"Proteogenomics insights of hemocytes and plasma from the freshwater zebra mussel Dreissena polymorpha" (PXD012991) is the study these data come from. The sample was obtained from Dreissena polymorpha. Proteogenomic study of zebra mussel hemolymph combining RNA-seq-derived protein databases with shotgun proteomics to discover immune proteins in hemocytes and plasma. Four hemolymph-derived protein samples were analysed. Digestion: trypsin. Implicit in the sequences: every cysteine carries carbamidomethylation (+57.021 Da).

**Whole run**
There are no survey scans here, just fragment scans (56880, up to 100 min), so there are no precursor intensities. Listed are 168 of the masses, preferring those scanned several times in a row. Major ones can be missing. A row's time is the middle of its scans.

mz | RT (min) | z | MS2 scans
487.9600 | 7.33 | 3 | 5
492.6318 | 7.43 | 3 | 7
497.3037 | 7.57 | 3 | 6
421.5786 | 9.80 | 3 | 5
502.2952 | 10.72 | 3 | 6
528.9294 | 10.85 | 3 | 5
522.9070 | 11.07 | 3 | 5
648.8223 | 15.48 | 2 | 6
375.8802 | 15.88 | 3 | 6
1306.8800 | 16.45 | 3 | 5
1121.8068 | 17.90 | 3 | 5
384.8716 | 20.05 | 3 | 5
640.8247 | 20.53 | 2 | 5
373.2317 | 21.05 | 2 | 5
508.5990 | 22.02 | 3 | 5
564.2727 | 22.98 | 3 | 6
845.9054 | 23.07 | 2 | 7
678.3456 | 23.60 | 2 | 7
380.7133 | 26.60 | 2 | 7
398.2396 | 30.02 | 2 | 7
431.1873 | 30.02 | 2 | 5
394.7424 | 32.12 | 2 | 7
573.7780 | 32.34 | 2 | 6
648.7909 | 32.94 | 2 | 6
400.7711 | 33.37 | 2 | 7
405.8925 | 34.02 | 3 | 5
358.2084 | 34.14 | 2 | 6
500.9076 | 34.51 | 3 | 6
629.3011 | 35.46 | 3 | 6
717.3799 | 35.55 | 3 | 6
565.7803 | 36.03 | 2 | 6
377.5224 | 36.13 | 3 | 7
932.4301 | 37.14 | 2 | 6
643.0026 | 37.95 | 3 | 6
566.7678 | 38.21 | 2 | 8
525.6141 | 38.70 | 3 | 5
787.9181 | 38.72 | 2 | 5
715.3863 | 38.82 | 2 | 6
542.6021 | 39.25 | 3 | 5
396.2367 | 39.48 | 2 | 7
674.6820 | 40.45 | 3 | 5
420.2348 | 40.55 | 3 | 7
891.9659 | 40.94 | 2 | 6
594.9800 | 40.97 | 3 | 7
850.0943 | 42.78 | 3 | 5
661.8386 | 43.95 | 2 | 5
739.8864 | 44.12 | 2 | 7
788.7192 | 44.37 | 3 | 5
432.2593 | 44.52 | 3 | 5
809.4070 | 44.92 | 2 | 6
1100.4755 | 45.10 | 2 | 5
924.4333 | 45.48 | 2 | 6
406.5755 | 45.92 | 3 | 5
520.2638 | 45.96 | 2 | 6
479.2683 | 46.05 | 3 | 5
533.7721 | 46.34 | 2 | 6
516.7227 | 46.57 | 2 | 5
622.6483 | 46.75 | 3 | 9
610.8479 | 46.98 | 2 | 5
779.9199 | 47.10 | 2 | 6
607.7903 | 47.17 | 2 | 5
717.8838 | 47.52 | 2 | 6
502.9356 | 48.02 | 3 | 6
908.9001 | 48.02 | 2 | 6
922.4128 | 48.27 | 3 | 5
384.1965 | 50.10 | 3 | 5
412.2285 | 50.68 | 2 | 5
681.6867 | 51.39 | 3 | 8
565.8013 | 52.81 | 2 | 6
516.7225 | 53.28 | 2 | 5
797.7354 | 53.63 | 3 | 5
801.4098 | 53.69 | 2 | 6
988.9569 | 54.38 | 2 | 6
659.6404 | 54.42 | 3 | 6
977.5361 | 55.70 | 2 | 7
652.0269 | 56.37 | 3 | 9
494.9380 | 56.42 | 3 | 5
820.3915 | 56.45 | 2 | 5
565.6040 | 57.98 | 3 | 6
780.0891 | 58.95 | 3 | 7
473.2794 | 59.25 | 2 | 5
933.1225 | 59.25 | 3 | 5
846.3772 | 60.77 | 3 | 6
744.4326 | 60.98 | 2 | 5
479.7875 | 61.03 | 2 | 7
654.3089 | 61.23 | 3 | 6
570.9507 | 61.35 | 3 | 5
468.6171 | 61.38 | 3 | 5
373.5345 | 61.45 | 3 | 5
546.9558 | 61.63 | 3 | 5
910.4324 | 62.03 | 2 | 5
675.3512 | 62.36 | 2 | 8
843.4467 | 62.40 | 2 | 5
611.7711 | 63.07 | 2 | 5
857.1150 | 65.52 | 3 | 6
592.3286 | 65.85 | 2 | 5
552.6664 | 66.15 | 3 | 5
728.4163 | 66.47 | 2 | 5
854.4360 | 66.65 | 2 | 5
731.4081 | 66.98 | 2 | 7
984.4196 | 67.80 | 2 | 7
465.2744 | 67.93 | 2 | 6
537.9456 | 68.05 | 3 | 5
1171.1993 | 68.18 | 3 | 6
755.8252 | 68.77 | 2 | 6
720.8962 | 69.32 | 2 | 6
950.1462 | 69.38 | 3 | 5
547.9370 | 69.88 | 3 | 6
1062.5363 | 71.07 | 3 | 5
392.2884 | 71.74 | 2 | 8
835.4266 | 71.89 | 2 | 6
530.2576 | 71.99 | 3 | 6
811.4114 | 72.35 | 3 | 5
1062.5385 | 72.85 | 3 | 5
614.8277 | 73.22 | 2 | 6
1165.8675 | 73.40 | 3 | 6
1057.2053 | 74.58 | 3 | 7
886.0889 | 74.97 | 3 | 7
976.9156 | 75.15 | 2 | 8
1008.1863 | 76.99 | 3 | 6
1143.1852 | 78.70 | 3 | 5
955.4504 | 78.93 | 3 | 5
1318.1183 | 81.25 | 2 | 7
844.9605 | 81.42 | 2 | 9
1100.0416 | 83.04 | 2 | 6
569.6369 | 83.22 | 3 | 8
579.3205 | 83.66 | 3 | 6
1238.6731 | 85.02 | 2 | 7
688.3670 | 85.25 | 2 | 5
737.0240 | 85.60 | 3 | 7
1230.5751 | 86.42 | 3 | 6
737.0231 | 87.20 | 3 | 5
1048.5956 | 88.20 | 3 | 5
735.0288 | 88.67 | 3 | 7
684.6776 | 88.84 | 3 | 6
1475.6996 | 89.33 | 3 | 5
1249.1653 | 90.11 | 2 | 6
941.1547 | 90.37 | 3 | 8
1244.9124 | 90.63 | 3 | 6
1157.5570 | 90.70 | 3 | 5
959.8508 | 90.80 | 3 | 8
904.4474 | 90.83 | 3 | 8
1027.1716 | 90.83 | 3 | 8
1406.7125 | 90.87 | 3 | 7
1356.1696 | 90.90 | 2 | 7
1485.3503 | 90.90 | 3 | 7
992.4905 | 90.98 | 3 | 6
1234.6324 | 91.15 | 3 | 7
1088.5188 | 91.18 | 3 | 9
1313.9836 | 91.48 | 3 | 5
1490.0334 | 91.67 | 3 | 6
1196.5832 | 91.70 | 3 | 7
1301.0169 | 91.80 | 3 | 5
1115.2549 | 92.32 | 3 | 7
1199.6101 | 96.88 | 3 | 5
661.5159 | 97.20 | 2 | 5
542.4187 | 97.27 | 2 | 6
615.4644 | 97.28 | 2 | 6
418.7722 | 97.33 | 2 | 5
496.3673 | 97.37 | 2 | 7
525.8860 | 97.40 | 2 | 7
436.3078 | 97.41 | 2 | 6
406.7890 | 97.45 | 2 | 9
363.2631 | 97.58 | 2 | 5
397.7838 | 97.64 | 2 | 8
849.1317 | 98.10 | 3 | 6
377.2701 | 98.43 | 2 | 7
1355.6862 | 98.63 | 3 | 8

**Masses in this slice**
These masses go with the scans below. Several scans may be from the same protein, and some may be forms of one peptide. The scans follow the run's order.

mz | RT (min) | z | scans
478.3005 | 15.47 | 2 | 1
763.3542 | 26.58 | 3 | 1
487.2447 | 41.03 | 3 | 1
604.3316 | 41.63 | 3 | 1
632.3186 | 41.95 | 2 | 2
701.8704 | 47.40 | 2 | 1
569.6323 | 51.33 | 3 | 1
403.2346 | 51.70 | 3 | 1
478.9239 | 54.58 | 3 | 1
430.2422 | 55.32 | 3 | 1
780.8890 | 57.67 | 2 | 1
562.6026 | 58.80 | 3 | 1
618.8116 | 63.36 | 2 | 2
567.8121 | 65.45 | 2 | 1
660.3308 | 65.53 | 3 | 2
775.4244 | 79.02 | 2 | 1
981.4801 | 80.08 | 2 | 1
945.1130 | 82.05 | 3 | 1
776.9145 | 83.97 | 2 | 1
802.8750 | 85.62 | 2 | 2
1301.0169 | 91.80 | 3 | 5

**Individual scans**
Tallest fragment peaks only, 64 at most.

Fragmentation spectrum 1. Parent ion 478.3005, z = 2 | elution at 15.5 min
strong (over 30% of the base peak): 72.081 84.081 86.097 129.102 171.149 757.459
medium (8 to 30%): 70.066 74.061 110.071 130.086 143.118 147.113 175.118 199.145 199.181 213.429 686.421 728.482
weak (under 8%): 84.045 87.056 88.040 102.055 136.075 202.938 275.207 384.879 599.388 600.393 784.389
Putative peptide: VVASGPGIKK
Conf.: 99%
From: Filamin-A (DPMN_032751, A0A9D4RKE0)
Peaks accounted for: {"y1+ +K": 147.113, "y2+ +K": 275.207, "y6+": 599.388, "y7+ +S": 686.421, "y8+ +A": 757.459, "b2+ +VV": 199.145, "y1-H2O+": 129.102, "y1-NH3+": 130.086, "a2+": 171.149, "imm(P)": 70.066, "imm(V)": 72.081, "imm(K-NH3)": 84.081, "imm(L/I)": 86.097}

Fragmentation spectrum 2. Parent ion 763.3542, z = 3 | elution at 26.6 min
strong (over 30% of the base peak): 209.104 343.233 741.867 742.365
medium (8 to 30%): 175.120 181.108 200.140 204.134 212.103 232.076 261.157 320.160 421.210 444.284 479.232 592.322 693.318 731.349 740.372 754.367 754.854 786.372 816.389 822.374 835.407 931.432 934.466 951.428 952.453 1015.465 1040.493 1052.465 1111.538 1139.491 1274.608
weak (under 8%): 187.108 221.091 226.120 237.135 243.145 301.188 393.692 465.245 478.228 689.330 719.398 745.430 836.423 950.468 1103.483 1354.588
Putative peptide: VHQNIQDVSQSTEESQSTDR
Conf.: 99%
From: Protein transport protein sec16 (DPMN_070309, A0A9D3Z2X7)
Peaks accounted for: {"y1+ +R": 175.120, "y4+ +STD": 478.228, "y6+ +SQ": 693.318, "y7+ +E": 822.374, "y9+ +TE": 1052.465, "y10+ +S": 1139.491, "y12+ +SQ": 1354.588, "b2+ +VH": 237.135, "b4+ +QN": 479.232, "b5+ +I": 592.322, "b7+ +QD": 835.407, "b8+ +V": 934.466}

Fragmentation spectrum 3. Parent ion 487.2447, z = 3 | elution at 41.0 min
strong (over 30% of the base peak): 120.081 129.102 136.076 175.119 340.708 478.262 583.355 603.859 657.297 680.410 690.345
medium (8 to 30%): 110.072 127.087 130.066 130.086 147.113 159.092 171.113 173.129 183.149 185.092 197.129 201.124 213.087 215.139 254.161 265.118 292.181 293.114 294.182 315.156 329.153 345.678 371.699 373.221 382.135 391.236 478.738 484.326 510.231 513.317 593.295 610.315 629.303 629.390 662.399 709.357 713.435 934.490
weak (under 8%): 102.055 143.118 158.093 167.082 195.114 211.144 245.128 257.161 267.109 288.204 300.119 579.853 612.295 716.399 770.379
Putative peptide: FKDEHIPDSPFK
Conf.: 99%
From: Filamin-A (DPMN_032751, A0A9D4RKE0)
Peaks accounted for: {"y1+ +K": 147.113, "y2+ +F": 294.182, "y3+ +P": 391.236, "y4+ +S": 478.262, "y5+ +D": 593.295, "y6+ +P": 690.345, "y6++": 345.678, "b5+": 657.297, "b5++": 329.153, "b6+ +I": 770.379, "y1-H2O+": 129.102, "y1-NH3+": 130.086, "y3-H2O+": 373.221, "a5+": 629.303, "int. PDS": 300.119, "int. DEH": 382.135, "int. KDEH": 510.231, "imm(E)": 102.055, "imm(H)": 110.072, "imm(F)": 120.081}

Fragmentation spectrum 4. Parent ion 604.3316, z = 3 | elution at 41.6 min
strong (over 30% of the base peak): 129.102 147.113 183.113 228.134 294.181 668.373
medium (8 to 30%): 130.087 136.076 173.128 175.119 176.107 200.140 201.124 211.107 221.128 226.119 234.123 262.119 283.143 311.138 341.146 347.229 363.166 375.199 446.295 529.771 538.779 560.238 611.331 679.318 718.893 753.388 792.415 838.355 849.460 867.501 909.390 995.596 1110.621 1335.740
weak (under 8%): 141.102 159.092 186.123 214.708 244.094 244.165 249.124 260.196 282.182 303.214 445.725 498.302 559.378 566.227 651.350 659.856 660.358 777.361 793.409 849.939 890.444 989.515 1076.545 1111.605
Putative peptide: INFTPQDKGNHIVSIK
Conf.: 99%
From: Filamin-A (DPMN_032751, A0A9D4RKE0)
Peaks accounted for: {"y1+ +K": 147.113, "y2+ +I": 260.196, "y3+ +S": 347.229, "y4+ +V": 446.295, "y5+ +I": 559.378, "y8+ +GNH": 867.501, "y9+ +K": 995.596, "y9++": 498.302, "y10+ +D": 1110.621, "y12+ +PQ": 1335.740, "y12++": 668.373, "y13++ +T": 718.893, "y15++ +NF": 849.460, "b2+ +IN": 228.134, "b3+ +F": 375.199, "y1-H2O+": 129.102, "y1-NH3+": 130.087, "y11-NH3++": 611.331, "y12-NH3++": 659.856, "b2-NH3+": 211.107, "a2+": 200.140, "int. SI-CO": 173.128, "int. SI-H2O": 183.113, "int. KG": 186.123, "int. SI": 201.124, "int. FT-CO": 221.128, "int. PQ": 226.119, "int. NF-CO": 234.123, "int. QD": 244.094, "int. FT": 249.124, "int. NF": 262.119, "int. PQD": 341.146, "int. NFT": 363.166, "y12-NH3++ isotope": 660.358}

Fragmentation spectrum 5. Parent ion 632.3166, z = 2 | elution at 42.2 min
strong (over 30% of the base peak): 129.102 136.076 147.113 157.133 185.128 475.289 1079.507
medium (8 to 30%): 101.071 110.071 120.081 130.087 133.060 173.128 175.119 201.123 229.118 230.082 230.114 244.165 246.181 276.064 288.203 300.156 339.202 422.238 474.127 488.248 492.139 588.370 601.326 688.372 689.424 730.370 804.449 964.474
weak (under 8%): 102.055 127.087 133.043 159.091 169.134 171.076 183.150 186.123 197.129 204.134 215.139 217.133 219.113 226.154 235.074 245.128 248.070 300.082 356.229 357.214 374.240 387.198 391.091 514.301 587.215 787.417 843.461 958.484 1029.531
Putative peptide: ALDCDTITQVK
Conf.: 99%
From: Sema domain-containing protein (DPMN_000298, A0A9D4MFJ9)
Peaks accounted for: {"y1+ +K": 147.113, "y2+ +V": 246.181, "y3+ +Q": 374.240, "y4+ +T": 475.289, "y5+ +I": 588.370, "y6+ +T": 689.424, "y7+ +D": 804.449, "y8+ +C": 964.474, "y9+ +D": 1079.507, "b2+ +AL": 185.128, "b3+ +D": 300.156, "y1-H2O+": 129.102, "y1-NH3+": 130.087, "y3-H2O+": 356.229, "y3-NH3+": 357.214, "y7-NH3+": 787.417, "a2+": 157.133, "int. TI-H2O": 197.129, "int. LD-CO": 201.123, "int. TI": 215.139, "int. LD": 229.118, "int. TQ": 230.114, "int. DC-CO": 248.070, "int. DC": 276.064, "int. DCD": 391.091, "int. DCDT": 492.139, "imm(Q)": 101.071, "imm(C(cam))": 133.043}

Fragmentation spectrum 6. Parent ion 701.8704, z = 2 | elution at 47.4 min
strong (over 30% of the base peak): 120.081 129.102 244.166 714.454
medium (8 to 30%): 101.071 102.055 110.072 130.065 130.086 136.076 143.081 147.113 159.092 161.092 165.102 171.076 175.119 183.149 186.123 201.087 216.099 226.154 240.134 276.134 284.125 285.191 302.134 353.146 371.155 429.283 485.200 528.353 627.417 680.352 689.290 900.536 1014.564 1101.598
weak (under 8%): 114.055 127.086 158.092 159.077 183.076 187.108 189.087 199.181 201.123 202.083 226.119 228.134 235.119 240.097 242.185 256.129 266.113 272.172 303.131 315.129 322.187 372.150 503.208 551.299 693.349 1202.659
Putative peptide: [Acetyl]-ASTSNWSVVGKPK
Conf.: 99%
From: Uncharacterized protein (DPMN_090864, A0A9D4KYI2)
Peaks accounted for: {"y1+ +K": 147.113, "y2+ +P": 244.166, "y4+ +GK": 429.283, "y5+ +V": 528.353, "y6+ +V": 627.417, "y7+ +S": 714.454, "y8+ +W": 900.536, "y9+ +N": 1014.564, "y10+ +S": 1101.598, "y10++": 551.299, "y11+ +T": 1202.659, "b1+ +[Acetyl]-A": 114.055, "b2+ +S": 201.087, "b3+ +T": 302.134, "b5+ +SN": 503.208, "b6+ +W": 689.290, "y1-H2O+": 129.102, "y1-NH3+": 130.086, "y2-H2O+": 226.154, "b2-H2O+": 183.076, "b3-H2O+": 284.125, "b4-H2O+": 371.155, "b5-H2O+": 485.200, "parent-NH3++": 693.349, "int. ST-CO": 161.092, "int. ST-H2O": 171.076, "int. GK": 186.123, "int. SV": 187.108, "int. ST": 189.087, "int. SN": 202.083, "int. VGK": 285.191, "int. TSN": 303.131, "imm(W)": 159.092}

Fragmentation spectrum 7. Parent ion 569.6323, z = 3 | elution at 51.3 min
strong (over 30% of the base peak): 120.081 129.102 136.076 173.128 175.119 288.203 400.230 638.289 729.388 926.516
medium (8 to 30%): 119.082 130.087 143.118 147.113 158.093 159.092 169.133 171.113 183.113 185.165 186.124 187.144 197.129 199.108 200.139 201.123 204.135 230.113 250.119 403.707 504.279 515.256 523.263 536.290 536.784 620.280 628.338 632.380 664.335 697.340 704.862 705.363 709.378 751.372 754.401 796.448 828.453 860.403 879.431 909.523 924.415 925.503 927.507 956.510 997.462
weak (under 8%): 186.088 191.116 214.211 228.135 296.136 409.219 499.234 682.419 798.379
Putative peptide: HGTLNDIQVTIDGPAR
Conf.: 99%
From: Filamin-A (DPMN_032751, A0A9D4RKE0)
Peaks accounted for: {"y1+ +R": 175.119, "y4+ +GPA": 400.230, "y5+ +D": 515.256, "y6+ +I": 628.338, "y7+ +T": 729.388, "y8+ +V": 828.453, "y9+ +Q": 956.510, "b3+ +HGT": 296.136, "b4+ +L": 409.219, "b5+ +N": 523.263, "b6+ +D": 638.289, "b7+ +I": 751.372, "b8+ +Q": 879.431, "y1-NH3+": 158.093, "b6-H2O+": 620.280}

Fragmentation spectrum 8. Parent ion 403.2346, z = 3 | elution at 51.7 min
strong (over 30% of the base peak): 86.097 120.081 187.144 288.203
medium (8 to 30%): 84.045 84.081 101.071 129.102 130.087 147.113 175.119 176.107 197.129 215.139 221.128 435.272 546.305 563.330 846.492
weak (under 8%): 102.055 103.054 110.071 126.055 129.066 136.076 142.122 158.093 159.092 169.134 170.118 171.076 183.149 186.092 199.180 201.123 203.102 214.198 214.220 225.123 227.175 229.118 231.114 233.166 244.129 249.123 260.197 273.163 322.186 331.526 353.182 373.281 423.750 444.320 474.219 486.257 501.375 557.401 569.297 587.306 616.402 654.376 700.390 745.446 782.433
Putative peptide: FTLTEDKLLK
Conf.: 99%
From: Sema domain-containing protein (DPMN_000298, A0A9D4MFJ9)
Peaks accounted for: {"y1+ +K": 147.113, "y2+ +L": 260.197, "y3+ +L": 373.281, "y3++": 187.144, "y4+ +K": 501.375, "y5+ +D": 616.402, "y6+ +E": 745.446, "y7+ +T": 846.492, "y7++": 423.750, "b2+ +FT": 249.123, "y1-H2O+": 129.102, "y1-NH3+": 130.087, "b2-H2O+": 231.114, "a2+": 221.128, "int. TL-H2O": 197.129, "int. LL-CO": 199.180, "int. TL": 215.139, "int. LL": 227.175, "int. DK": 244.129, "int. TEDK": 474.219, "int. EDKL": 486.257, "imm(E-H2O)": 84.045, "imm(K-NH3)": 84.081, "imm(L/I)": 86.097, "imm(E)": 102.055, "imm(F)": 120.081}

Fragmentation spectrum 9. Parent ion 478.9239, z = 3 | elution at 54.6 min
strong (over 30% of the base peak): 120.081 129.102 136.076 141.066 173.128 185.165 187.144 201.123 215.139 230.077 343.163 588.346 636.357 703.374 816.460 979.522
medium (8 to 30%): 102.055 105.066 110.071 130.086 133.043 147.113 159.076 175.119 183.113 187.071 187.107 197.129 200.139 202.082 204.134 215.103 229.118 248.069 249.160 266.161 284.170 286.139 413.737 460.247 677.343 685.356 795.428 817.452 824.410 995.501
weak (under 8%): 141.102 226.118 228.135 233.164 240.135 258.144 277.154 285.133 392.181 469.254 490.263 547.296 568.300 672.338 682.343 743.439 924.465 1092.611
Putative peptide: INDLYIDLRDGK
Conf.: 99%
From: Calponin-homology (CH) domain-containing protein (DPMN_099629, A0A9D4LE94)
Peaks accounted for: {"y1+ +K": 147.113, "y2+ +G": 204.134, "y5+ +LRD": 588.346, "y6+ +D": 703.374, "y7+ +I": 816.460, "y8+ +Y": 979.522, "y8++": 490.263, "y9+ +L": 1092.611, "b2+ +IN": 228.135, "b3+ +D": 343.163, "y1-H2O+": 129.102, "y1-NH3+": 130.086, "y2-NH3+": 187.107, "y6-H2O+": 685.356, "a2+": 200.139, "int. DLY": 392.181, "imm(Y)": 136.076}

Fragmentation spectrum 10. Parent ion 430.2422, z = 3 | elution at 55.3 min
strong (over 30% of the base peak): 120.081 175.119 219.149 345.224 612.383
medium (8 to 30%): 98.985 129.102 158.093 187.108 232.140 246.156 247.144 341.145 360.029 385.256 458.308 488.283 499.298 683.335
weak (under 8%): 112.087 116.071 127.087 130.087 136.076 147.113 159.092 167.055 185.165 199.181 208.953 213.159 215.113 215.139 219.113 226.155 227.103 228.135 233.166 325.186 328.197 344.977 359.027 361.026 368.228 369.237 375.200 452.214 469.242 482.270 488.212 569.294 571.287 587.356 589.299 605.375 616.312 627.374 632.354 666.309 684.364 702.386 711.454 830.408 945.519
Putative peptide: DVKPENFIIGR with an M+1 precursor
Conf.: 99%
From: non-specific serine/threonine protein kinase (DPMN_114453, A0A9D4KJD4)
Peaks accounted for: {"y1+ +R": 175.119, "y2+ +G": 232.140, "y3+ +I": 345.224, "y4+ +I": 458.308, "y5+ +F": 605.375, "y8+ +PEN": 945.519, "b5+": 569.294, "b6+ +N": 683.335, "b7+ +F": 830.408, "y1-NH3+": 158.093, "y2-NH3+": 215.113, "y3-NH3+": 328.197, "y6-NH3+": 702.386, "b3-H2O+": 325.186, "b6-NH3+": 666.309, "a2+": 187.108, "int. KP": 226.155, "int. PE": 227.103, "int. PEN": 341.145, "int. NFI": 375.200, "int. KPEN": 469.242, "int. PENF": 488.212, "int. NFII": 488.283, "imm(R-NH3)": 112.087, "imm(F)": 120.081}

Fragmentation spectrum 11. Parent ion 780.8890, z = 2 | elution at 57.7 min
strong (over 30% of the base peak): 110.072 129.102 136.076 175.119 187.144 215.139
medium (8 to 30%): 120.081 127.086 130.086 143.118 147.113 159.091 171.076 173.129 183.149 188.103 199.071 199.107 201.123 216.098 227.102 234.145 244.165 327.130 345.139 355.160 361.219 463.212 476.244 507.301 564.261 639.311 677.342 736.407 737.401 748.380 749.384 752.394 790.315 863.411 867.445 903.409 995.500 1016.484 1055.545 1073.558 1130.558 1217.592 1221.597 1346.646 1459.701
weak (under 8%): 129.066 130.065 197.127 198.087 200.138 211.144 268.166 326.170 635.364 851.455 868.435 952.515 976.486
Putative peptide: TIESGPIDALTNDSK
Conf.: 99%
From: Sema domain-containing protein (DPMN_000298, A0A9D4MFJ9)
Peaks accounted for: {"y1+ +K": 147.113, "y2+ +S": 234.145, "y4+ +ND": 463.212, "y5+ +T": 564.261, "y6+ +L": 677.342, "y7+ +A": 748.380, "y8+ +D": 863.411, "y9+ +I": 976.486, "y10+ +P": 1073.558, "y11+ +G": 1130.558, "y12+ +S": 1217.592, "y13+ +E": 1346.646, "y14+ +I": 1459.701, "b2+ +TI": 215.139, "y1-H2O+": 129.102, "y1-NH3+": 130.086, "y10-H2O+": 1055.545, "b2-H2O+": 197.127, "b3-H2O+": 326.170, "a2+": 187.144, "int. GPI": 268.166}
Likely also present: SLYEHCIITPEQMTQGFKR [z=3] - y1+ 175.119, b2+ 201.123, y4+ 507.301, y5+ 635.364, y6+ 736.407, b6+ 790.315, y7+ 867.445, y8+ 995.500, b8+ 1016.484, y10+ 1221.597

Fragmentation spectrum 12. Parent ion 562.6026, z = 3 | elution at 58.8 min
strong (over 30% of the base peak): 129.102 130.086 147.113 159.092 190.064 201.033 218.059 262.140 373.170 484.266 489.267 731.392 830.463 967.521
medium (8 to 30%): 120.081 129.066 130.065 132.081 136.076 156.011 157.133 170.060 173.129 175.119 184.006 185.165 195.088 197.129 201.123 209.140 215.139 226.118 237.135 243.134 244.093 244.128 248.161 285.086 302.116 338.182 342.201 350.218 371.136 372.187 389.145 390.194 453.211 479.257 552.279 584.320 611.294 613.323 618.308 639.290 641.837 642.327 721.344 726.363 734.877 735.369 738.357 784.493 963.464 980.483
Putative peptide: GCWDSIHVIEVQDK
Conf.: 99%
From: F-actin-capping protein subunit beta (DPMN_120165, A0A9D4GMS8)
Peaks accounted for: {"y1+ +K": 147.113, "y2+ +D": 262.140, "y3+ +Q": 390.194, "y4+ +V": 489.267, "y5+ +E": 618.308, "y6+ +I": 731.392, "y7+ +V": 830.463, "y8+ +H": 967.521, "y8++": 484.266, "y10++ +SI": 584.320, "y11++ +D": 641.837, "y12++ +W": 734.877, "b2+ +GC": 218.059, "y1-H2O+": 129.102, "y1-NH3+": 130.086, "y2-H2O+": 244.128, "y3-H2O+": 372.187, "y3-NH3+": 373.170, "y12-NH3++": 726.363, "a2+": 190.064, "int. SI-CO": 173.129, "int. SI": 201.123, "int. HV-CO": 209.140, "int. IE-CO": 215.139, "int. HV": 237.135, "int. IE": 243.134, "int. QD": 244.093, "int. WD": 302.116, "int. SIH": 338.182, "int. VIE": 342.201, "int. IHV": 350.218, "int. WDS-H2O": 371.136, "int. WDS": 389.145, "int. DSIH": 453.211, "imm(W)": 159.092}

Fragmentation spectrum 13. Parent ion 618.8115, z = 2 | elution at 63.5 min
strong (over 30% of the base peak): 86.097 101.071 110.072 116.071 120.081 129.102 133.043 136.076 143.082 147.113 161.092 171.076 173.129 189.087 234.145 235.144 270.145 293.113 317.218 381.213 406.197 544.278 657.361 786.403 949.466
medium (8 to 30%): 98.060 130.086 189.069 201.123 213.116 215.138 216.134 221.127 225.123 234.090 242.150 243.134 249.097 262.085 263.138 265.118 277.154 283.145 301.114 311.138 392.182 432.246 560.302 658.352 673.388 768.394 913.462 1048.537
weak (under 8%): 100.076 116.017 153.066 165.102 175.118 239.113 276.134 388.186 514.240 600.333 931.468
Putative peptide: STVYEIYFSK
Conf.: 99%
From: F-actin-capping protein subunit beta (DPMN_120165, A0A9D4GMS8)
Peaks accounted for: {"y1+ +K": 147.113, "y2+ +S": 234.145, "y3+ +F": 381.213, "y4+ +Y": 544.278, "y5+ +I": 657.361, "y6+ +E": 786.403, "y7+ +Y": 949.466, "y8+ +V": 1048.537, "b2+ +ST": 189.087, "y1-H2O+": 129.102, "y1-NH3+": 130.086, "y2-H2O+": 216.134, "y6-H2O+": 768.394, "b2-H2O+": 171.076, "b3-H2O+": 270.145, "a2+": 161.092, "int. TV-CO": 173.129, "int. TV": 201.123, "int. EI-CO": 215.138, "int. EI-H2O": 225.123, "int. VY-CO": 235.144, "int. EI": 243.134, "int. VY": 263.138, "int. YE-CO": 265.118, "int. IY": 277.154, "int. YF-CO": 283.145, "int. YE": 293.113, "int. YF": 311.138, "int. YEI-H2O": 388.186, "int. VYE": 392.182, "int. YEI": 406.197, "imm(L/I)": 86.097, "imm(F)": 120.081, "imm(Y)": 136.076}

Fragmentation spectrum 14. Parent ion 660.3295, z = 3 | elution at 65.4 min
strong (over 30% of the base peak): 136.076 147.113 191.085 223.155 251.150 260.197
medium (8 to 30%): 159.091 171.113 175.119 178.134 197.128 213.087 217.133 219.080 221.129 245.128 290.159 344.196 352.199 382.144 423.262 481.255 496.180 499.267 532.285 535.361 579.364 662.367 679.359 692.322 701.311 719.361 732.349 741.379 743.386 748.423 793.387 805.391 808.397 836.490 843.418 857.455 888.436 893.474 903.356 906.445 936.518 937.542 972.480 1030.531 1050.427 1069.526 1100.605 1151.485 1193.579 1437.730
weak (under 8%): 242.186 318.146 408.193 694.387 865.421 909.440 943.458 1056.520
Putative peptide: RLDFFETPDYDYLRK with an M+1 precursor
Conf.: 99%
From: non-specific serine/threonine protein kinase (DPMN_114453, A0A9D4KJD4)
Peaks accounted for: {"y1+ +K": 147.113, "y4+ +YLR": 579.364, "y5+ +D": 694.387, "y6+ +Y": 857.455, "y7+ +D": 972.480, "y8+ +P": 1069.526, "b4+": 532.285, "b5+ +F": 679.359, "b6+ +E": 808.397, "b7+ +T": 909.440, "imm(Y)": 136.076}

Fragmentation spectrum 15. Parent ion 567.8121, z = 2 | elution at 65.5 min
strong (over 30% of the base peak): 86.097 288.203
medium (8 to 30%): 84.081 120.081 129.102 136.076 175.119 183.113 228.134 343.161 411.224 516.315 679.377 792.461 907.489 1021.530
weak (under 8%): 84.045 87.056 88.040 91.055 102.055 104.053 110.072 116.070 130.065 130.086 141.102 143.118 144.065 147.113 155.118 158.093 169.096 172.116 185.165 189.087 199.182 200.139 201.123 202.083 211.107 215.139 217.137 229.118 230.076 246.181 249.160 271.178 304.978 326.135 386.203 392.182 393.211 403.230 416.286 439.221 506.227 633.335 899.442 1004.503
Compared with scan 9, the neutral mass is about 300.14 Da lighter. Shared peaks include that scan's b2+ and b3+. Moved by the same mass: scan 9's y5+ to 288.203 (y2+ here), y6+ to 403.230 (y3+ here), y7+ to 516.315 (y4+ here), y8+ to 679.377 (y5+ here), y9+ to 792.461 (y6+ here).
Putative peptide: INDLYIDLR
Conf.: 99%
From: Calponin-homology (CH) domain-containing protein (DPMN_099629, A0A9D4LE94)
Peaks accounted for: {"y1+ +R": 175.119, "y2+ +L": 288.203, "y3+ +D": 403.230, "y4+ +I": 516.315, "y5+ +Y": 679.377, "y6+ +L": 792.461, "y7+ +D": 907.489, "y8+ +N": 1021.530, "b2+ +IN": 228.134, "b3+ +D": 343.161, "y1-NH3+": 158.093, "y2-NH3+": 271.178, "y3-NH3+": 386.203, "y8-NH3+": 1004.503, "b2-NH3+": 211.107, "b3-NH3+": 326.135, "b4-NH3+": 439.221, "a2+": 200.139, "int. DL-CO": 201.123, "int. ND-CO": 202.083, "int. DL": 229.118, "int. ND": 230.076, "int. DLY": 392.182, "int. NDLY": 506.227, "imm(L/I)": 86.097, "imm(N)": 87.056, "imm(D)": 88.040, "imm(Y)": 136.076}

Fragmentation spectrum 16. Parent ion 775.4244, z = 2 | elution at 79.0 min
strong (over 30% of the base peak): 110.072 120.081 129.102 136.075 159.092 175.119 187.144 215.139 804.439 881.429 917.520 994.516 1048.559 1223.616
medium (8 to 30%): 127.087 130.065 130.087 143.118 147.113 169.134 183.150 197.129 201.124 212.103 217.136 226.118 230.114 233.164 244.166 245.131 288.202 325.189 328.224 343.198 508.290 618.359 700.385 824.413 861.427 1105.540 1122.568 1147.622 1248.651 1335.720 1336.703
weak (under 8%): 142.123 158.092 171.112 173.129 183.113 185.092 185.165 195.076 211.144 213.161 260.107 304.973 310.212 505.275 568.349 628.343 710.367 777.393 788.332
Putative peptide: LTSTVMLWLQTTR
Conf.: 99%
From: F-actin-capping protein subunit beta (DPMN_120165, A0A9D4GMS8)
Peaks accounted for: {"y1+ +R": 175.119, "y4+ +QTT": 505.275, "y5+ +L": 618.359, "y6+ +W": 804.439, "y7+ +L": 917.520, "y8+ +M": 1048.559, "y9+ +V": 1147.622, "y11+ +ST": 1335.720, "b2+ +LT": 215.139, "y1-NH3+": 158.092, "y12-NH3++": 710.367, "b2-H2O+": 197.129, "a2+": 187.144, "int. LQT-H2O": 325.189, "int. LQT": 343.198, "imm(W)": 159.092}

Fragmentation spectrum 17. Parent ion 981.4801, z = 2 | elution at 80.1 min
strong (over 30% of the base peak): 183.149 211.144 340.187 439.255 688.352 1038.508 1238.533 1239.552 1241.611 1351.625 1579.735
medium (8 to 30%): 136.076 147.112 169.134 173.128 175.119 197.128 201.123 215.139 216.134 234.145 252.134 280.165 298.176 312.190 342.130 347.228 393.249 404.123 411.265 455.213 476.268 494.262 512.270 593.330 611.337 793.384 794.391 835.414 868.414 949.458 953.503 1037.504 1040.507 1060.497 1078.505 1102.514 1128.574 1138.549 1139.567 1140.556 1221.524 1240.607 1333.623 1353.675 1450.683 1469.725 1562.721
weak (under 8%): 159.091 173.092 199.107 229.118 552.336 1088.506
Putative peptide: ATPIEVLCENFPDELSK
Conf.: 99%
From: non-specific serine/threonine protein kinase (DPMN_114453, A0A9D4KJD4)
Peaks accounted for: {"y1+ +K": 147.112, "y2+ +S": 234.145, "y3+ +L": 347.228, "y4+ +E": 476.268, "y6+ +PD": 688.352, "y7+ +F": 835.414, "y8+ +N": 949.458, "y9+ +E": 1078.505, "y10+ +C": 1238.533, "y11+ +L": 1351.625, "y12+ +V": 1450.683, "y13+ +E": 1579.735, "b2+ +AT": 173.092, "b5+ +PIE": 512.270, "b6+ +V": 611.337, "y2-H2O+": 216.134, "y9-H2O+": 1060.497, "b3-H2O+": 252.134, "b5-H2O+": 494.262, "b6-H2O+": 593.330, "int. LS-CO": 173.128, "int. PI-CO": 183.149, "int. TP": 199.107, "int. LS": 201.123, "int. PI": 211.144, "int. EV": 229.118, "int. TPI": 312.190, "int. PIE": 340.187, "int. PDE": 342.130, "int. CEN": 404.123, "int. PIEV": 439.255, "int. PDEL": 455.213, "int. PIEVL": 552.336}

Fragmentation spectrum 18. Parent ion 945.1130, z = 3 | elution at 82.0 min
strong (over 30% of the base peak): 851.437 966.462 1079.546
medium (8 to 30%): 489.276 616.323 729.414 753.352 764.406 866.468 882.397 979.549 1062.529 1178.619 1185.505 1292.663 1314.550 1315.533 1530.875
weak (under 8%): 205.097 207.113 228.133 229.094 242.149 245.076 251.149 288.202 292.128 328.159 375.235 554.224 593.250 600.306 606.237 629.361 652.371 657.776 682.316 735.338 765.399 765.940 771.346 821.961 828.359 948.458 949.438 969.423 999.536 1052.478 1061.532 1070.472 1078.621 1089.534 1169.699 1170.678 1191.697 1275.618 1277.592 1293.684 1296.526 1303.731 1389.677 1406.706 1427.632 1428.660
Putative peptide: FGSFDKAESTDELNNVLDSFQNSLR
Conf.: 99%
From: Uncharacterized protein (DPMN_166869, A0A9D4IUJ2)
Peaks accounted for: {"y2+ +LR": 288.202, "y3+ +S": 375.235, "y4+ +N": 489.276, "y6+ +FQ": 764.406, "y7+ +S": 851.437, "y8+ +D": 966.462, "y9+ +L": 1079.546, "y10+ +V": 1178.619, "y11+ +N": 1292.663, "y12+ +N": 1406.706, "b2+ +FG": 205.097, "b3+ +S": 292.128, "b5+ +FD": 554.224, "b6+ +K": 682.316, "b7+ +A": 753.352, "b8+ +E": 882.397, "b9+ +S": 969.423, "b10+ +T": 1070.472, "b11+ +D": 1185.505, "b11++": 593.250, "b12+ +E": 1314.550, "b12++": 657.776, "b13+ +L": 1427.632, "b14++ +N": 771.346, "b15++ +N": 828.359, "y5-NH3+": 600.306, "y8-H2O+": 948.458, "y8-NH3+": 949.438, "y9-H2O+": 1061.532, "y9-NH3+": 1062.529, "y11-NH3+": 1275.618, "y12-NH3+": 1389.677, "b7-H2O+": 735.338, "b10-H2O+": 1052.478, "b12-H2O+": 1296.526, "int. LN": 228.133, "int. NN": 229.094, "int. DE": 245.076, "int. NNV": 328.159}

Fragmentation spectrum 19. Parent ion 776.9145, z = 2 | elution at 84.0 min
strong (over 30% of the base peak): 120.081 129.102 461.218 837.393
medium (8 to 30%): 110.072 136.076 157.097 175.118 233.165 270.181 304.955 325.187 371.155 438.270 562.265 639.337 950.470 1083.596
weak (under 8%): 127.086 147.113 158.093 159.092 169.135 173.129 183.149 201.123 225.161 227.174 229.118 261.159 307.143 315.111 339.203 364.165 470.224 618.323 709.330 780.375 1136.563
Putative peptide: GVLFSVLGAFTPGCK
Conf.: 99%
From: Peroxiredoxin-5, mitochondrial (DPMN_088449, A0A9D4QXA8)
Peaks accounted for: {"y1+ +K": 147.113, "y2+ +C": 307.143, "y3+ +G": 364.165, "y4+ +P": 461.218, "y5+ +T": 562.265, "y6+ +F": 709.330, "y7+ +A": 780.375, "y8+ +G": 837.393, "y9+ +L": 950.470, "b2+ +GV": 157.097, "b3+ +L": 270.181, "a2+": 129.102, "int. LF-CO": 233.165, "int. LF": 261.159, "int. PGC": 315.111, "imm(F)": 120.081}

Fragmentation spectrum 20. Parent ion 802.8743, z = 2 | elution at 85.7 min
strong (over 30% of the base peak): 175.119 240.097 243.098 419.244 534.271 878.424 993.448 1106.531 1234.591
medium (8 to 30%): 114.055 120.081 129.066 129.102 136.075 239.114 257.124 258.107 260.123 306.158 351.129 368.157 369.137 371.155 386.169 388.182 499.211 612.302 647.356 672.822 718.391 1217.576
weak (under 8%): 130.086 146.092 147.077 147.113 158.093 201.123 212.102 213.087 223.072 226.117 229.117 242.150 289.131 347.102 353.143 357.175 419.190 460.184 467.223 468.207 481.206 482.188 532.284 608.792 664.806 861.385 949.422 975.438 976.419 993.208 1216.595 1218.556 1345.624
Putative peptide: [Acetyl]-AEQQLDCALDLMR
Conf.: 99%
From: F-actin-capping protein subunit beta (DPMN_120165, A0A9D4GMS8)
Peaks accounted for: {"y1+ +R": 175.119, "y2+ +M": 306.158, "y3+ +L": 419.244, "y4+ +D": 534.271, "y5+ +L": 647.356, "y6+ +A": 718.391, "y7+ +C": 878.424, "y8+ +D": 993.448, "y9+ +L": 1106.531, "y10+ +Q": 1234.591, "b1+ +[Acetyl]-A": 114.055, "b2+ +E": 243.098, "b3+ +Q": 371.155, "b4+ +Q": 499.211, "b5+ +L": 612.302, "y1-NH3+": 158.093, "y2-NH3+": 289.131, "y7-NH3+": 861.385, "y8-H2O+": 975.438, "y8-NH3+": 976.419, "y10-NH3+": 1217.576, "y10-H2O++": 608.792, "y11-NH3+": 1345.624, "y11-H2O++": 672.822, "b3-H2O+": 353.143, "b4-H2O+": 481.206, "b4-NH3+": 482.188, "int. LD-CO": 201.123, "int. LD": 229.117, "int. EQ-H2O": 240.097, "int. QL": 242.150, "int. QQ": 257.124, "int. EQ": 258.107, "int. DCA": 347.102, "int. QLD": 357.175, "int. EQQ-H2O": 368.157, "int. EQQ": 386.169, "int. LDCA": 460.184}

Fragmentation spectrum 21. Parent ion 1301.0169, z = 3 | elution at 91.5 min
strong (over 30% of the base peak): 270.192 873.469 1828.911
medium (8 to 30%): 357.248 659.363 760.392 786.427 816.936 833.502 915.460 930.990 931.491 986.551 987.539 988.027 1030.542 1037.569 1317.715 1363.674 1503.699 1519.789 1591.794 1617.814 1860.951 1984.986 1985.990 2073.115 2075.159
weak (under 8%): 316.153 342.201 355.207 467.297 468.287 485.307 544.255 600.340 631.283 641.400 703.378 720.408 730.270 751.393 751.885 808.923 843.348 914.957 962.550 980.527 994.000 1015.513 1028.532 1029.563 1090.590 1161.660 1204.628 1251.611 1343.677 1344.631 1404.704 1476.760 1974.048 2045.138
Putative peptide: RLPPQQIEQNLSDLIDLVPDLCDELLSSVDQPLK
Conf.: 99%
From: F-actin-capping protein subunit beta (DPMN_120165, A0A9D4GMS8)
Peaks accounted for: {"y3+ +PLK": 357.248, "y4+ +Q": 485.307, "y5+ +D": 600.340, "y7+ +SV": 786.427, "y8+ +S": 873.469, "y9+ +L": 986.551, "y14++": 808.923, "y16+ +PD": 1828.911, "y16++": 914.957, "b2+ +RL": 270.192, "b6+": 720.408, "b7+ +I": 833.502, "b8+ +E": 962.550, "b9+ +Q": 1090.590, "b10+ +N": 1204.628, "b11+ +L": 1317.715, "b11++": 659.363, "b13+ +SD": 1519.789, "b13++": 760.392, "b14++ +L": 816.936, "b16+ +ID": 1860.951, "b16++": 930.990, "b17+ +L": 1974.048, "b17++": 987.539, "b18+ +V": 2073.115, "y4-H2O+": 467.297, "y4-NH3+": 468.287, "b6-NH3+": 703.378, "b13-H2O++": 751.393, "b13-NH3++": 751.885, "a18+": 2045.138, "int. DLI": 342.201, "int. PDLCDE": 730.270}

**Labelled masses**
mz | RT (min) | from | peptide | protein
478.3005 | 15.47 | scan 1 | VVASGPGIKK | Filamin-A (A0A9D4RKE0)
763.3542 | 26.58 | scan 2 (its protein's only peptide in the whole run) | VHQNIQDVSQSTEESQSTDR | Protein transport protein sec16 (A0A9D3Z2X7) (rests on one peptide)
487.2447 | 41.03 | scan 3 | FKDEHIPDSPFK | Filamin-A (A0A9D4RKE0)
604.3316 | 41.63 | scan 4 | INFTPQDKGNHIVSIK | Filamin-A (A0A9D4RKE0)
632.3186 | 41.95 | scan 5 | ALDCDTITQVK | Sema domain-containing protein (A0A9D4MFJ9)
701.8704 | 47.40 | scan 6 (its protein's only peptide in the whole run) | [Acetyl]-ASTSNWSVVGKPK | Uncharacterized protein (A0A9D4KYI2) (rests on one peptide)
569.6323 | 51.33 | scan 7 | HGTLNDIQVTIDGPAR | Filamin-A (A0A9D4RKE0)
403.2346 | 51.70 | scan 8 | FTLTEDKLLK | Sema domain-containing protein (A0A9D4MFJ9)
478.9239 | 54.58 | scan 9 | INDLYIDLRDGK | Calponin-homology (CH) domain-containing protein (A0A9D4LE94)
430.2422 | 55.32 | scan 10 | DVKPENFIIGR with an M+1 precursor | non-specific serine/threonine protein kinase (A0A9D4KJD4)
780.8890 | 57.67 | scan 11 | TIESGPIDALTNDSK | Sema domain-containing protein (A0A9D4MFJ9)
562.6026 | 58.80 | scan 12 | GCWDSIHVIEVQDK | F-actin-capping protein subunit beta (A0A9D4GMS8)
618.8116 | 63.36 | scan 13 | STVYEIYFSK | F-actin-capping protein subunit beta (A0A9D4GMS8)
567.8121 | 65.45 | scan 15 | INDLYIDLR | Calponin-homology (CH) domain-containing protein (A0A9D4LE94)
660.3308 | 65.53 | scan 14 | RLDFFETPDYDYLRK with an M+1 precursor | non-specific serine/threonine protein kinase (A0A9D4KJD4)
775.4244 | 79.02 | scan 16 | LTSTVMLWLQTTR | F-actin-capping protein subunit beta (A0A9D4GMS8)
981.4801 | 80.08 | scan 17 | ATPIEVLCENFPDELSK | non-specific serine/threonine protein kinase (A0A9D4KJD4)
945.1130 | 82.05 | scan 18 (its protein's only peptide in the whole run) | FGSFDKAESTDELNNVLDSFQNSLR | Uncharacterized protein (A0A9D4IUJ2) (rests on one peptide)
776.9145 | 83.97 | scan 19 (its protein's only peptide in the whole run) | GVLFSVLGAFTPGCK | Peroxiredoxin-5, mitochondrial (A0A9D4QXA8) (rests on one peptide)
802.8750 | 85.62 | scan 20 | [Acetyl]-AEQQLDCALDLMR | F-actin-capping protein subunit beta (A0A9D4GMS8)
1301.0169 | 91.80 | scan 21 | RLPPQQIEQNLSDLIDLVPDLCDELLSSVDQPLK | F-actin-capping protein subunit beta (A0A9D4GMS8)

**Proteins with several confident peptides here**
- Scans 1, 3, 4 and 7: 4 peptides of Filamin-A (DPMN_032751, A0A9D4RKE0). These scans cover residues 100-115, 409-424, 520-531 and 762-771 of its 916 residues.
- Scans 5, 8 and 11: 3 peptides of Sema domain-containing protein (DPMN_000298, A0A9D4MFJ9). These scans cover residues 1430-1454 and 1492-1502 of its 1857 residues.
- Scans 9 and 15: 2 peptides of Calponin-homology (CH) domain-containing protein (DPMN_099629, A0A9D4LE94). These scans cover residues 68-79 of its 93 residues.
- Scans 10, 14 and 17: 3 peptides of non-specific serine/threonine protein kinase (DPMN_114453, A0A9D4KJD4). These scans cover residues 163-173, 271-287 and 294-308 of its 410 residues.
- Scans 12, 13, 16, 20 and 21: 5 peptides of F-actin-capping protein subunit beta (DPMN_120165, A0A9D4GMS8). These scans cover residues 2-48, 146-159, 169-181 and 224-233 of its 271 residues.